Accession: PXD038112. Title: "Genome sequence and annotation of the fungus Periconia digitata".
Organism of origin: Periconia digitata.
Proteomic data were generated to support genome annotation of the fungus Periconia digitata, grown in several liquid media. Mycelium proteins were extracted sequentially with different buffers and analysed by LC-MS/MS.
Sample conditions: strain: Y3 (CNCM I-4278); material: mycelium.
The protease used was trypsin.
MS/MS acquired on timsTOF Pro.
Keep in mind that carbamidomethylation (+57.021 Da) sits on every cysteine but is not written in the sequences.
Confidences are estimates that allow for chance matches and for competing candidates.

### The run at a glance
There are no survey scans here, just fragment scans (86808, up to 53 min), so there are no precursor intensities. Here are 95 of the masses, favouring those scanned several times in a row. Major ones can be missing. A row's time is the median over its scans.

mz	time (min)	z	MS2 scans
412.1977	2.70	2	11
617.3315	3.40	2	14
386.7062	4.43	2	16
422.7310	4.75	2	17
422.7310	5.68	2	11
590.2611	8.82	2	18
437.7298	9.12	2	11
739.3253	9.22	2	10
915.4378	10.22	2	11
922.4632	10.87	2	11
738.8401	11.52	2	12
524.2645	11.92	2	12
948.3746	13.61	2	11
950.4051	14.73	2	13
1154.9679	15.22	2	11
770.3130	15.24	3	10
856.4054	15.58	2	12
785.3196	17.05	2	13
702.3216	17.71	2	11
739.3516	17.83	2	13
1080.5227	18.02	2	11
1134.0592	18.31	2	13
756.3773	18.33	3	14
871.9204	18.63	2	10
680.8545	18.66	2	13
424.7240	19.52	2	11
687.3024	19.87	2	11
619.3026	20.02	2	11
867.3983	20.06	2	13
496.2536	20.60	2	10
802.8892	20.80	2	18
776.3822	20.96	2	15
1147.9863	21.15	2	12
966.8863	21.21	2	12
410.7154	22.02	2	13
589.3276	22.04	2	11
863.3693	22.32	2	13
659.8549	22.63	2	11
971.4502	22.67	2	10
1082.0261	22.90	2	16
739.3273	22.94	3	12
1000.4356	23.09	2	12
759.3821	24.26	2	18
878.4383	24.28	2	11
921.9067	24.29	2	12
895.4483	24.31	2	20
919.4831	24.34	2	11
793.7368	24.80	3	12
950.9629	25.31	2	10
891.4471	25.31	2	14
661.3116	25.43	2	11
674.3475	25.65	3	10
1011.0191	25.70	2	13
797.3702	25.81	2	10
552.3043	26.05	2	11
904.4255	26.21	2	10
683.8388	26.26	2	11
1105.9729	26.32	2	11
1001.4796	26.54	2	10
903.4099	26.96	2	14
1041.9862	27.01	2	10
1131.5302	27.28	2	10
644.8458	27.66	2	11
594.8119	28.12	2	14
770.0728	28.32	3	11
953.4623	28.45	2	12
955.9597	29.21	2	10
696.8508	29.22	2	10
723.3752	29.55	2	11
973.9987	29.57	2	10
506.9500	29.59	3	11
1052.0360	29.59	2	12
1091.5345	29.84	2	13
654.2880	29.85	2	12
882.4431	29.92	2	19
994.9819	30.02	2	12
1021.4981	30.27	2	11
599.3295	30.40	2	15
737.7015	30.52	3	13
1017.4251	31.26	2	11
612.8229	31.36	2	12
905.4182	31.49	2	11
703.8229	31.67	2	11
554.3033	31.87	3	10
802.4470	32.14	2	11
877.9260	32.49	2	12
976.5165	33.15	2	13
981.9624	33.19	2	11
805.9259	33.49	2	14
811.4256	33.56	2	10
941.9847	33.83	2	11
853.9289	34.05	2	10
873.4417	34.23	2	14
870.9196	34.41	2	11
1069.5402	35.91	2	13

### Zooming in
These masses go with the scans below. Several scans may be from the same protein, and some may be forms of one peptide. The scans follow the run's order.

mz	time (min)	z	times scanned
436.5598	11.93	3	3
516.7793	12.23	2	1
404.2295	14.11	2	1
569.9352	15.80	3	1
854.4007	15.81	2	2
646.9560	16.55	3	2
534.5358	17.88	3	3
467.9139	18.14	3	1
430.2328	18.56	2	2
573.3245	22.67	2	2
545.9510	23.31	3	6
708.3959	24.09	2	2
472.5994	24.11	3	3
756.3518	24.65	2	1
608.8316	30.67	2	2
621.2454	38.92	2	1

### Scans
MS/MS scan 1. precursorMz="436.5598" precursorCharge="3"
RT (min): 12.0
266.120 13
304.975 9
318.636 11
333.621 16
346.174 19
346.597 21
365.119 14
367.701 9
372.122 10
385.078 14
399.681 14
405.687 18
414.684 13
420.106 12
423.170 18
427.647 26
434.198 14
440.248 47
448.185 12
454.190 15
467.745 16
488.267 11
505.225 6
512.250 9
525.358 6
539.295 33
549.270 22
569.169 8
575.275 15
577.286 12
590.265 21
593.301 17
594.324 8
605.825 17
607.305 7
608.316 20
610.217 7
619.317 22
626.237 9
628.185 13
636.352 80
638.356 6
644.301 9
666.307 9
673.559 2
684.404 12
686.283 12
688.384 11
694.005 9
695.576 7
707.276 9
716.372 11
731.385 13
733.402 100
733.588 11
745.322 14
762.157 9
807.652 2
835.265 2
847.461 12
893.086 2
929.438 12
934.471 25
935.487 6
Ion assignments:
m/z 539.30: y5
m/z 636.35: y6
m/z 733.40: y7
m/z 847.46: y8
m/z 934.47: y9
m/z 467.75: y9++
m/z 549.27: y10++
m/z 605.83: y11++
m/z 575.28: b5
m/z 619.32: y6-NH3
m/z 716.37: y7-NH3
m/z 266.12: int HGA
Rank 1: PLYSNPPVHGAR (confident, 99%)

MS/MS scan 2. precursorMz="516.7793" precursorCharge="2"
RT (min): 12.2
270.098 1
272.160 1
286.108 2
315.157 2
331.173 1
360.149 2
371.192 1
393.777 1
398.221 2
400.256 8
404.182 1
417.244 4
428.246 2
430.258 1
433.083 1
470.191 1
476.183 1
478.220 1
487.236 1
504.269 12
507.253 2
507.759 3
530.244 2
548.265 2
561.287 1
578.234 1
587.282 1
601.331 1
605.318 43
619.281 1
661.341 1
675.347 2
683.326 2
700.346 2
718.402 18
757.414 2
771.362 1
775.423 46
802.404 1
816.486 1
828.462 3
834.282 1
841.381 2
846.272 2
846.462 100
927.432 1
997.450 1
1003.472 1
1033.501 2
Ion assignments:
m/z 417.24: y4
m/z 504.27: y5
m/z 605.32: y6
m/z 718.40: y7
m/z 775.42: y8
m/z 846.46: y9
m/z 428.25: b5
m/z 757.41: y8-H2O
m/z 272.16: int GIT
m/z 360.15: int TSGN
Rank 1: SVAGITSGNVK (confident, 99%)

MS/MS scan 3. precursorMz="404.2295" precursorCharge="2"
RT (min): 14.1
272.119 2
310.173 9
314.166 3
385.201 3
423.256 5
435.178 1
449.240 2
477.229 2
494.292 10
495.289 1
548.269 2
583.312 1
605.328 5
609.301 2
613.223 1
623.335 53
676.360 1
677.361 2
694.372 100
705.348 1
Ion assignments:
m/z 310.17: y2
m/z 423.26: y3
m/z 494.29: y4
m/z 623.34: y5
m/z 694.37: y6
m/z 314.17: b3
m/z 385.20: b4
m/z 605.33: y5-H2O
m/z 676.36: y6-H2O
m/z 272.12: int AEA
m/z 477.23: int EAIY
Rank 1: LAEAIYK (confident, 99%)

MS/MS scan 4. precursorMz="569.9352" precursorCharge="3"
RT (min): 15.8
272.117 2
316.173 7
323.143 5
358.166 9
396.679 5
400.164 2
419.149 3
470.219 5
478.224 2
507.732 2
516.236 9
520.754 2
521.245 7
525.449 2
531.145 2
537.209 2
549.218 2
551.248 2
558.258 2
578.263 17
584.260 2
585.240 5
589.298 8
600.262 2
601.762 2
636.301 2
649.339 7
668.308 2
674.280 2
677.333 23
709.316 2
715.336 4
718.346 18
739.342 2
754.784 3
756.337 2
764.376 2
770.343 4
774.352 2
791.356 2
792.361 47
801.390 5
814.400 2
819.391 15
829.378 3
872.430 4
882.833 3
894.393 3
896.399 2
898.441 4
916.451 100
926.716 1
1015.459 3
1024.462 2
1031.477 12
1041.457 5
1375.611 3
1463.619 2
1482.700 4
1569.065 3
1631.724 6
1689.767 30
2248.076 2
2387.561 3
Ion assignments:
m/z 589.30: y4
m/z 718.35: y5
m/z 819.39: y6
m/z 916.45: y7
m/z 1031.48: y8
m/z 516.24: y8++
m/z 323.14: b3
m/z 521.25: b5
m/z 578.26: b6
m/z 677.33: b7
m/z 792.36: b8
m/z 396.68: b8++
m/z 1375.61: b13
m/z 801.39: y6-H2O
m/z 898.44: y7-H2O
m/z 507.73: y8-NH3++
m/z 636.30: y11-NH3++
m/z 1482.70: y13-NH3
m/z 774.35: b8-H2O
m/z 551.25: b11-H2O++
m/z 649.34: a7
m/z 470.22: int PTGVD
m/z 584.26: int PTEQQ
m/z 770.34: int PTEQQW
Rank 1: AHNPTGVDPTEQQWK (confident, 99%)

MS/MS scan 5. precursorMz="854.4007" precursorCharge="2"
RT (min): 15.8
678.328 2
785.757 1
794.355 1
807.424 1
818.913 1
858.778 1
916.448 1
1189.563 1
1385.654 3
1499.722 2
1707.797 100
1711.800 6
Ion assignments:
m/z 916.45: y7
m/z 1385.65: y12
m/z 1499.72: y13
Rank 1: AHNPTGVDPTEQQWK (possible, 60%)

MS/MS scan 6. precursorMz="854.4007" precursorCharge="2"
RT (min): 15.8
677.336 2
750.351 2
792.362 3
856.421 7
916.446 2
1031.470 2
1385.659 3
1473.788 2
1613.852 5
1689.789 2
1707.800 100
Same neutral mass as scan 4, at another charge and at about the same time. The peaks in common include scan 4's b7, b8, y7 and y8.
Ion assignments:
m/z 916.45: y7
m/z 1031.47: y8
m/z 1385.66: y12
m/z 750.35: y13++
m/z 677.34: b7
m/z 792.36: b8
m/z 1707.80: parent
Rank 1: AHNPTGVDPTEQQWK (probable, 90%)

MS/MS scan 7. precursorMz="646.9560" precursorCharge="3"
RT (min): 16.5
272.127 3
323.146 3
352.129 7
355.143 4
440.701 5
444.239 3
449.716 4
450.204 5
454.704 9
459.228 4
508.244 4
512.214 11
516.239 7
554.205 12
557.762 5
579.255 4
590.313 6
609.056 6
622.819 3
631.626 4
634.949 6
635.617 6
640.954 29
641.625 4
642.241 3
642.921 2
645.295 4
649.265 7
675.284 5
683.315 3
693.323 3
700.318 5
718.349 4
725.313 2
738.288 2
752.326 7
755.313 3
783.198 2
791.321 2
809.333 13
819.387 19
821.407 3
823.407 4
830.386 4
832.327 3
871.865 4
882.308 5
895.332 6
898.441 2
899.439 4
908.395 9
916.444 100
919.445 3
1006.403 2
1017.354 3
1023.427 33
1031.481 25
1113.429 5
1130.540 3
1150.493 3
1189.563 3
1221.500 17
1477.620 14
Compared with scan 6, this peptide measures about 231.06 Da heavier. Recurring here: that scan's y7 and y8. Shifted by that mass: scan 6's b7 to 908.40 (b9 here), b8 to 1023.43 (b10 here).
Ion assignments:
m/z 718.35: y5
m/z 819.39: y6
m/z 916.44: y7
m/z 1031.48: y8
m/z 516.24: y8++
m/z 1130.54: y9
m/z 693.32: y12++
m/z 554.21: b5
m/z 809.33: b8
m/z 908.40: b9
m/z 454.70: b9++
m/z 1023.43: b10
m/z 512.21: b10++
m/z 1221.50: b12
m/z 898.44: y7-H2O
m/z 449.72: y7-H2O++
m/z 791.32: b8-H2O
m/z 1006.40: b10-NH3
m/z 640.95: parent-H2O+++
m/z 323.15: int AHN
m/z 450.20: int HNPT
Rank 1: ACAHNPTGVDPTEQQWK (probable, 90%)

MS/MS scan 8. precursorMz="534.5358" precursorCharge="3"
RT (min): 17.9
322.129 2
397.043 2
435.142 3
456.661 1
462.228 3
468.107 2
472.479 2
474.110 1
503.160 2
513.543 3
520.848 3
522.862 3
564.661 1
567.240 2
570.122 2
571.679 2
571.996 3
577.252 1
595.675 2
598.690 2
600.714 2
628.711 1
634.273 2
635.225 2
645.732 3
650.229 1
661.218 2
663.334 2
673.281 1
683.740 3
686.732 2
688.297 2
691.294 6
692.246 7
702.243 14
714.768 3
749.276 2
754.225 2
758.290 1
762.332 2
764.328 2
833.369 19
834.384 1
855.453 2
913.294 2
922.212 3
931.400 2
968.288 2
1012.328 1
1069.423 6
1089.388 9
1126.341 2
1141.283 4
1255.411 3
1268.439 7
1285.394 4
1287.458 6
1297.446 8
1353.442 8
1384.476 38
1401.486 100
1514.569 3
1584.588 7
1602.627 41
Ion assignments: no assignments
Rank 1: no reliable match

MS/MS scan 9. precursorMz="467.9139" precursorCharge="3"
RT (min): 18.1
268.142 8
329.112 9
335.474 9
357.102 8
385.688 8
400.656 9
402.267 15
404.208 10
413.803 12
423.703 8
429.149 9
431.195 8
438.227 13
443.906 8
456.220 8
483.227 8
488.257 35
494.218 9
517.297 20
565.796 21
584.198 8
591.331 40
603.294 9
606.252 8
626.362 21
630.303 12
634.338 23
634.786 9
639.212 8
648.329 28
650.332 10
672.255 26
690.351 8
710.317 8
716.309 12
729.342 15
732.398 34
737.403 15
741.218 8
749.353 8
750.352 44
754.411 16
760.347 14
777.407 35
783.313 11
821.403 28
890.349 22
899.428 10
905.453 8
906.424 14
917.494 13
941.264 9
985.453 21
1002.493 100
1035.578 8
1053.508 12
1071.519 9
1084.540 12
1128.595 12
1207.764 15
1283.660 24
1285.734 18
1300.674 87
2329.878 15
Ion assignments:
m/z 402.27: y4
m/z 517.30: y5
m/z 648.33: y6
m/z 905.45: y8
m/z 1002.49: y9
m/z 565.80: y10++
m/z 1300.67: y12
m/z 626.36: b6
m/z 754.41: b7
m/z 1071.52: b10
m/z 985.45: y9-NH3
m/z 1283.66: y12-NH3
m/z 1053.51: b10-H2O
m/z 431.20: int MDAL
Rank 1: TGLKPEQMDALAK (confident, 99%)

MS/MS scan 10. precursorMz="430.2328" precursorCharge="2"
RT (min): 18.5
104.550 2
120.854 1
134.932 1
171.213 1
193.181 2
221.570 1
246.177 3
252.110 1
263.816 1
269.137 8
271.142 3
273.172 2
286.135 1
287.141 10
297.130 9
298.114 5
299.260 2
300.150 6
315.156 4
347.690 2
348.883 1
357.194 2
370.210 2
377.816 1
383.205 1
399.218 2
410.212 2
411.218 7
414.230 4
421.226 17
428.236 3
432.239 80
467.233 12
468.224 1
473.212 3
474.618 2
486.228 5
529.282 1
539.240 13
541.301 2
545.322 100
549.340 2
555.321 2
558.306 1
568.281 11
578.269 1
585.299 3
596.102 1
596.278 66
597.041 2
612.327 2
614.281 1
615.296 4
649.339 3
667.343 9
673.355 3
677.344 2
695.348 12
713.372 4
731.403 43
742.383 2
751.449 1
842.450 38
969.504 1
Ion assignments:
m/z 246.18: y2
m/z 432.24: y4
m/z 545.32: y5
m/z 273.17: y5++
m/z 731.40: y6
m/z 428.24: b3
m/z 614.28: b5
m/z 713.37: b6
m/z 414.23: y4-H2O
m/z 357.19: y6-H2O++
m/z 297.13: b2-H2O
m/z 298.11: b2-NH3
m/z 410.21: b3-H2O
m/z 467.23: b4-H2O
m/z 468.22: b4-NH3
m/z 596.28: b5-H2O
m/z 695.35: b6-H2O
m/z 421.23: parent-H2O++
m/z 286.14: int GEV
m/z 300.15: int LGE
m/z 399.22: int LGEV
m/z 486.23: int WLGE
Rank 1: QWLGEVK (confident, 98%)

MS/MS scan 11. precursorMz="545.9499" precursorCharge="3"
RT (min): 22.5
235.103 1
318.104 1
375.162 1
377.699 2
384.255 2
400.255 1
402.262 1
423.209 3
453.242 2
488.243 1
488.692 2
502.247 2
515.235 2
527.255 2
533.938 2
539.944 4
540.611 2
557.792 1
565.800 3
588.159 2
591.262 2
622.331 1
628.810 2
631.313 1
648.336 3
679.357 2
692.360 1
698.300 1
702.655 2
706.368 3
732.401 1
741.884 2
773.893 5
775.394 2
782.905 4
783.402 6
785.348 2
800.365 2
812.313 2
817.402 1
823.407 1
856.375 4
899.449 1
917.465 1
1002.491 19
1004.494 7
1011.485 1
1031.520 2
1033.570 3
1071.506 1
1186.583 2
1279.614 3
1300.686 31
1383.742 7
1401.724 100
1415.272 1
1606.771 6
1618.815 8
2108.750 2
Against scan 9, the neutral mass is about 234.11 Da heavier. Shared peaks include that scan's y6, y9, y10++ and y12.
Ion assignments:
m/z 648.34: y6
m/z 1002.49: y9
m/z 565.80: y10++
m/z 622.33: y11++
m/z 1300.69: y12
m/z 1401.72: y13
m/z 782.91: y14++
m/z 631.31: y6-NH3
m/z 1383.74: y13-H2O
m/z 692.36: y13-H2O++
m/z 773.89: y14-H2O++
m/z 375.16: b4-H2O
m/z 488.24: b5-H2O
m/z 539.94: parent-H2O+++
m/z 400.26: int TGLK
m/z 783.40: y14++ isotope
Rank 1: AYTGLKPEQMDALAK (confident, 99%)

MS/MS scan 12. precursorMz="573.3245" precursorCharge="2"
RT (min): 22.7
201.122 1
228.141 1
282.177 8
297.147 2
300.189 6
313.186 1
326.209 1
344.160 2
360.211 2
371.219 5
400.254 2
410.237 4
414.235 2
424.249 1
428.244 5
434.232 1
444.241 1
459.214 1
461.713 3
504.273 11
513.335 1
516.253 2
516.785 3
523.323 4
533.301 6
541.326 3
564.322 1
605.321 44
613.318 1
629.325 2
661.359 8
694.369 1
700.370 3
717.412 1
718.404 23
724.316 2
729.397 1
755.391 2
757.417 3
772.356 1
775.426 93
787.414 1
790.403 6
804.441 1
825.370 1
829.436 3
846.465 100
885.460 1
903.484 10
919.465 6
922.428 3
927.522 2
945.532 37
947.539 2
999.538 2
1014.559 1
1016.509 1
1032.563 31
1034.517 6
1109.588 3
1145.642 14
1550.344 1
Relative to scan 2, the neutral mass is about 113.09 Da heavier. Shared peaks include scan 2's y5, y6, y7, y8 and y9. Shifted by that mass: that scan's b5 to 541.33 (b6 here).
Ion assignments:
m/z 504.27: y5
m/z 605.32: y6
m/z 718.40: y7
m/z 775.43: y8
m/z 846.47: y9
m/z 945.53: y10
m/z 1032.56: y11
m/z 516.79: y11++
m/z 201.12: b2
m/z 300.19: b3
m/z 428.24: b5
m/z 541.33: b6
m/z 999.54: b11
m/z 757.42: y8-H2O
m/z 829.44: y9-NH3
m/z 927.52: y10-H2O
m/z 1014.56: y11-H2O
m/z 282.18: b3-H2O
m/z 410.24: b5-H2O
m/z 523.32: b6-H2O
m/z 400.25: a5
m/z 513.34: a6
m/z 564.32: parent-H2O++
m/z 1145.64: parent
Rank 1: ISVAGITSGNVK (confident, 99%)

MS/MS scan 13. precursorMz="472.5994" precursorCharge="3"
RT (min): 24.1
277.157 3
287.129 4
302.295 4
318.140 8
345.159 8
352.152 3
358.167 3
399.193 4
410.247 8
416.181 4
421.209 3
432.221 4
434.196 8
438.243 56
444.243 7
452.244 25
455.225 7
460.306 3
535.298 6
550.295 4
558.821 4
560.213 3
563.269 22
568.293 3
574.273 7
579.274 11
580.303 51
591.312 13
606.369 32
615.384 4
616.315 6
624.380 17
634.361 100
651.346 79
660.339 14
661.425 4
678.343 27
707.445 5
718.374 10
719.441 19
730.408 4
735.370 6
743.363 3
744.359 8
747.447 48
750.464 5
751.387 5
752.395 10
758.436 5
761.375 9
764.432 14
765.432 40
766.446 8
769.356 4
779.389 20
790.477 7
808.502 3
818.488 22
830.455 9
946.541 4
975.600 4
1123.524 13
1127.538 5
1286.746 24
Ion assignments:
m/z 452.24: y4
m/z 580.30: y5
m/z 651.35: y6
m/z 764.43: y7
m/z 558.82: y10++
m/z 615.38: y11++
m/z 1286.75: y12
m/z 277.16: b5++
m/z 563.27: y5-NH3
m/z 606.37: y11-H2O++
m/z 438.24: b4-H2O
m/z 535.30: b5-H2O
m/z 634.36: b6-H2O
m/z 747.45: b7-H2O
m/z 818.49: b8-H2O
m/z 410.25: b8-NH3++
m/z 946.54: b9-H2O
m/z 591.31: b11-NH3++
Rank 1: EGLRPVLAQSFAK (confident, 99%)

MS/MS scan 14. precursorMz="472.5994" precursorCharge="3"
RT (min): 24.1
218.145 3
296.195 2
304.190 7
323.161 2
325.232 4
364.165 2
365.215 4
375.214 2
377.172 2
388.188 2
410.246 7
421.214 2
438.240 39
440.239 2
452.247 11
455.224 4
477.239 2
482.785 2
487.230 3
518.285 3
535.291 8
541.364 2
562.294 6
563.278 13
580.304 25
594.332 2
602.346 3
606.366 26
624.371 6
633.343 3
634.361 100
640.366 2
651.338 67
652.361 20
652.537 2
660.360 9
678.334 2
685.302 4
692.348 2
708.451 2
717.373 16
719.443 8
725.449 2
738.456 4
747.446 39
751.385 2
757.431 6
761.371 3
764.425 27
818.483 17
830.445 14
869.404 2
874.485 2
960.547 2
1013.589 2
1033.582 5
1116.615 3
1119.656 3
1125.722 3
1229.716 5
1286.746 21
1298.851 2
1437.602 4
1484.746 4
The same precursor as scan 13 and at about the same time. Shared peaks include that scan's y4, y5, y6, y7 and y12.
Ion assignments:
m/z 218.15: y2
m/z 365.22: y3
m/z 452.25: y4
m/z 580.30: y5
m/z 651.34: y6
m/z 764.43: y7
m/z 960.55: y9
m/z 1229.72: y11
m/z 1286.75: y12
m/z 562.29: y5-H2O
m/z 563.28: y5-NH3
m/z 606.37: y11-H2O++
m/z 438.24: b4-H2O
m/z 535.29: b5-H2O
m/z 634.36: b6-H2O
m/z 747.45: b7-H2O
m/z 818.48: b8-H2O
m/z 1033.58: b10-H2O
Rank 1: EGLRPVLAQSFAK (confident, 99%)

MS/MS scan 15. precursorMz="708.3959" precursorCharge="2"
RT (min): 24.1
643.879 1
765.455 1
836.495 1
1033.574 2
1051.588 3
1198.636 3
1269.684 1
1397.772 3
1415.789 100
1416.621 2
Ion assignments:
m/z 643.88: y12++
m/z 765.46: b7
m/z 836.50: b8
m/z 1051.59: b10
m/z 1198.64: b11
m/z 1269.68: b12
m/z 1033.57: b10-H2O
m/z 1415.79: parent
Rank 1: EGLRPVLAQSFAK (probable, 90%)

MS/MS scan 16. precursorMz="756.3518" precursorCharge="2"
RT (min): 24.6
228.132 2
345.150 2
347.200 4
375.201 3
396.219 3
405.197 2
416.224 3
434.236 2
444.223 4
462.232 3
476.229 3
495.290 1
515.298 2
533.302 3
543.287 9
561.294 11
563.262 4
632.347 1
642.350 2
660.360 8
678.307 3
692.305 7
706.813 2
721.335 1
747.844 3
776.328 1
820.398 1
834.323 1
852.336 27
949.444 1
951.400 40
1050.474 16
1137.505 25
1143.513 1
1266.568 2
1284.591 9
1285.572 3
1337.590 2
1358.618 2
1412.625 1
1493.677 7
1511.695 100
Ion assignments:
m/z 405.20: y3
m/z 476.23: y4
m/z 563.26: y5
m/z 692.31: y6
m/z 852.34: y7
m/z 951.40: y8
m/z 1050.47: y9
m/z 1137.51: y10
m/z 1284.59: y11
m/z 678.31: y12++
m/z 1412.63: y13
m/z 706.81: y13++
m/z 228.13: b3
m/z 375.20: b4
m/z 462.23: b5
m/z 561.29: b6
m/z 660.36: b7
m/z 820.40: b8
m/z 949.44: b9
m/z 834.32: y7-H2O
m/z 1266.57: y11-H2O
m/z 1337.59: y12-H2O
m/z 444.22: b5-H2O
m/z 543.29: b6-H2O
m/z 642.35: b7-H2O
m/z 434.24: a5
m/z 533.30: a6
m/z 747.84: parent-NH3++
m/z 1511.70: parent
Rank 1: VGAFSVVCESAEEK (confident, 99%)

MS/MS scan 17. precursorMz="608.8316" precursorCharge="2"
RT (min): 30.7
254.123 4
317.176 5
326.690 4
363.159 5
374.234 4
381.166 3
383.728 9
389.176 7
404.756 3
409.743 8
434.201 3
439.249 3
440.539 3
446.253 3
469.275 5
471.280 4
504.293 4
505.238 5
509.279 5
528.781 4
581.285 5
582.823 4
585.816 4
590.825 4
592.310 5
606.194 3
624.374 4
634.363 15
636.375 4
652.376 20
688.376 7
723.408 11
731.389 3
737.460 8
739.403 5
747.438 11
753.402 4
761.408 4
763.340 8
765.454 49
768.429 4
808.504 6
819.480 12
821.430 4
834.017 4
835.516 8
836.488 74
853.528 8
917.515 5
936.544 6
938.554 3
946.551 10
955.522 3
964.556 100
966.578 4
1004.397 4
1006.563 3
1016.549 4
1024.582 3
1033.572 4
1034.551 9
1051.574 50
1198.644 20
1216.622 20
Against scan 15, the neutral mass is about 199.13 Da lighter. The peaks in common include scan 15's b7, b8 and b10.
Ion assignments:
m/z 381.17: y3
m/z 761.41: y7
m/z 917.52: y8
m/z 652.38: b6
m/z 326.69: b6++
m/z 765.45: b7
m/z 836.49: b8
m/z 964.56: b9
m/z 1051.57: b10
m/z 363.16: y3-H2O
m/z 434.20: y4-H2O
m/z 634.36: b6-H2O
m/z 747.44: b7-H2O
m/z 374.23: b7-H2O++
m/z 819.48: b8-NH3
m/z 409.74: b8-H2O++
m/z 946.55: b9-H2O
m/z 1033.57: b10-H2O
m/z 1034.55: b10-NH3
m/z 624.37: a6
m/z 737.46: a7
Rank 1: EGLRPVLAQSF (confident, 99%)

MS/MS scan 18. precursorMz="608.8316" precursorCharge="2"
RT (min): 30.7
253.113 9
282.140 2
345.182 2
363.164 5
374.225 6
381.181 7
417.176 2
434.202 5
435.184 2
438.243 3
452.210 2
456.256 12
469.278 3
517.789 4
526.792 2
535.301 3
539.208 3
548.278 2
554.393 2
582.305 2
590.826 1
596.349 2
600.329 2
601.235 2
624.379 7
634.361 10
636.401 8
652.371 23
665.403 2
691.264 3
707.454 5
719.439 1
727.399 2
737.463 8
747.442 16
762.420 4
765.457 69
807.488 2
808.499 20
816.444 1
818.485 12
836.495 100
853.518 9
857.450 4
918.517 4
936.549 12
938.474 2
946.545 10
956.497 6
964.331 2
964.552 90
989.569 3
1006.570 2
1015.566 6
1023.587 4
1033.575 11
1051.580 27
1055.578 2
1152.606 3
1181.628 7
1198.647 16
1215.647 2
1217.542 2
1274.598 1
The same precursor as scan 17 and at about the same time. The peaks in common include scan 17's b6, b7, b8, b9 and b10.
Ion assignments:
m/z 253.11: y2
m/z 381.18: y3
m/z 452.21: y4
m/z 456.26: b4
m/z 652.37: b6
m/z 765.46: b7
m/z 836.50: b8
m/z 964.55: b9
m/z 1051.58: b10
m/z 363.16: y3-H2O
m/z 434.20: y4-H2O
m/z 435.18: y4-NH3
m/z 548.28: y5-NH3
m/z 282.14: b3-H2O
m/z 438.24: b4-H2O
m/z 535.30: b5-H2O
m/z 634.36: b6-H2O
m/z 747.44: b7-H2O
m/z 374.23: b7-H2O++
m/z 818.49: b8-H2O
m/z 946.55: b9-H2O
m/z 1033.58: b10-H2O
m/z 517.79: b10-NH3++
m/z 624.38: a6
m/z 737.46: a7
m/z 808.50: a8
m/z 1023.59: a10
m/z 600.33: parent-NH3++
Rank 1: EGLRPVLAQSF (confident, 99%)

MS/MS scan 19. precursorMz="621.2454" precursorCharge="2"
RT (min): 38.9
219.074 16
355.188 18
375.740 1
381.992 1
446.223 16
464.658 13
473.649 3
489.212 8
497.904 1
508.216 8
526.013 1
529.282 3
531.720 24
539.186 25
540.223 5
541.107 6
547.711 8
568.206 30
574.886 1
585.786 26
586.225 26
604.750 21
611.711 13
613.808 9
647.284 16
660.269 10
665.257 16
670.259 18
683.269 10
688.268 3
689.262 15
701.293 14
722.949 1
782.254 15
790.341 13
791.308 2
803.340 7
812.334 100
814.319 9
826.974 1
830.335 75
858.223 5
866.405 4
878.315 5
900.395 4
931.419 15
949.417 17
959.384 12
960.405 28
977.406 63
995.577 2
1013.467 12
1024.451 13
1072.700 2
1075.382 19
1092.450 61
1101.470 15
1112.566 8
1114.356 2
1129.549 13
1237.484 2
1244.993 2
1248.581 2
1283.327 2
Ion assignments:
m/z 803.34: y6
m/z 586.23: b5
m/z 683.27: b6
m/z 830.34: b7
m/z 977.41: b8
m/z 489.21: b8++
m/z 1092.45: b9
m/z 568.21: b5-H2O
m/z 665.26: b6-H2O
m/z 812.33: b7-H2O
m/z 949.42: a8
Rank 1: EGDHFPFFDM (confident, 99%)

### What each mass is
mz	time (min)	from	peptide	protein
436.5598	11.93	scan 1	PLYSNPPVHGAR	Aspartate aminotransferase (A0A9W4U2J4)
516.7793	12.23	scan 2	SVAGITSGNVK	Aspartate aminotransferase (A0A9W4U2J4)
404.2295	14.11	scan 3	LAEAIYK	Aspartate aminotransferase (A0A9W4U2J4)
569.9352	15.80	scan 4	AHNPTGVDPTEQQWK	Aspartate aminotransferase (A0A9W4U2J4)
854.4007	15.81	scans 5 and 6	AHNPTGVDPTEQQWK	Aspartate aminotransferase (A0A9W4U2J4)
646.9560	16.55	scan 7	ACAHNPTGVDPTEQQWK	Aspartate aminotransferase (A0A9W4U2J4)
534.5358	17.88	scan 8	unknown	-
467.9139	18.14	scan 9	TGLKPEQMDALAK	Aspartate aminotransferase (A0A9W4U2J4)
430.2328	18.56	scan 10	QWLGEVK	Aspartate aminotransferase (A0A9W4U2J4)
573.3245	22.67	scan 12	ISVAGITSGNVK	Aspartate aminotransferase (A0A9W4U2J4)
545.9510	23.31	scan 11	AYTGLKPEQMDALAK	Aspartate aminotransferase (A0A9W4U2J4)
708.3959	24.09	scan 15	EGLRPVLAQSFAK	Aspartate aminotransferase (A0A9W4U2J4)
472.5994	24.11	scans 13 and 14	EGLRPVLAQSFAK	Aspartate aminotransferase (A0A9W4U2J4)
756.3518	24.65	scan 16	VGAFSVVCESAEEK	Aspartate aminotransferase (A0A9W4U2J4)
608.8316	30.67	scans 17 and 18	EGLRPVLAQSF	Aspartate aminotransferase (A0A9W4U2J4)
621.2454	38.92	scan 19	EGDHFPFFDM	Aspartate aminotransferase (A0A9W4U2J4)

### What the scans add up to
- Scans 1, 2, 3, 4, 6, 7, 9, 10, 11, 12, 13, 14, 15, 16, 17, 18 and 19: 13 peptides of Aspartate aminotransferase (PDIGIT_LOCUS1041, A0A9W4U2J4). These scans cover residues 208-224, 232-241, 264-276, 285-298, 311-322, 336-342, 379-393, 405-416 and 418-424 of its 427 residues. Scan 5 may belong here too.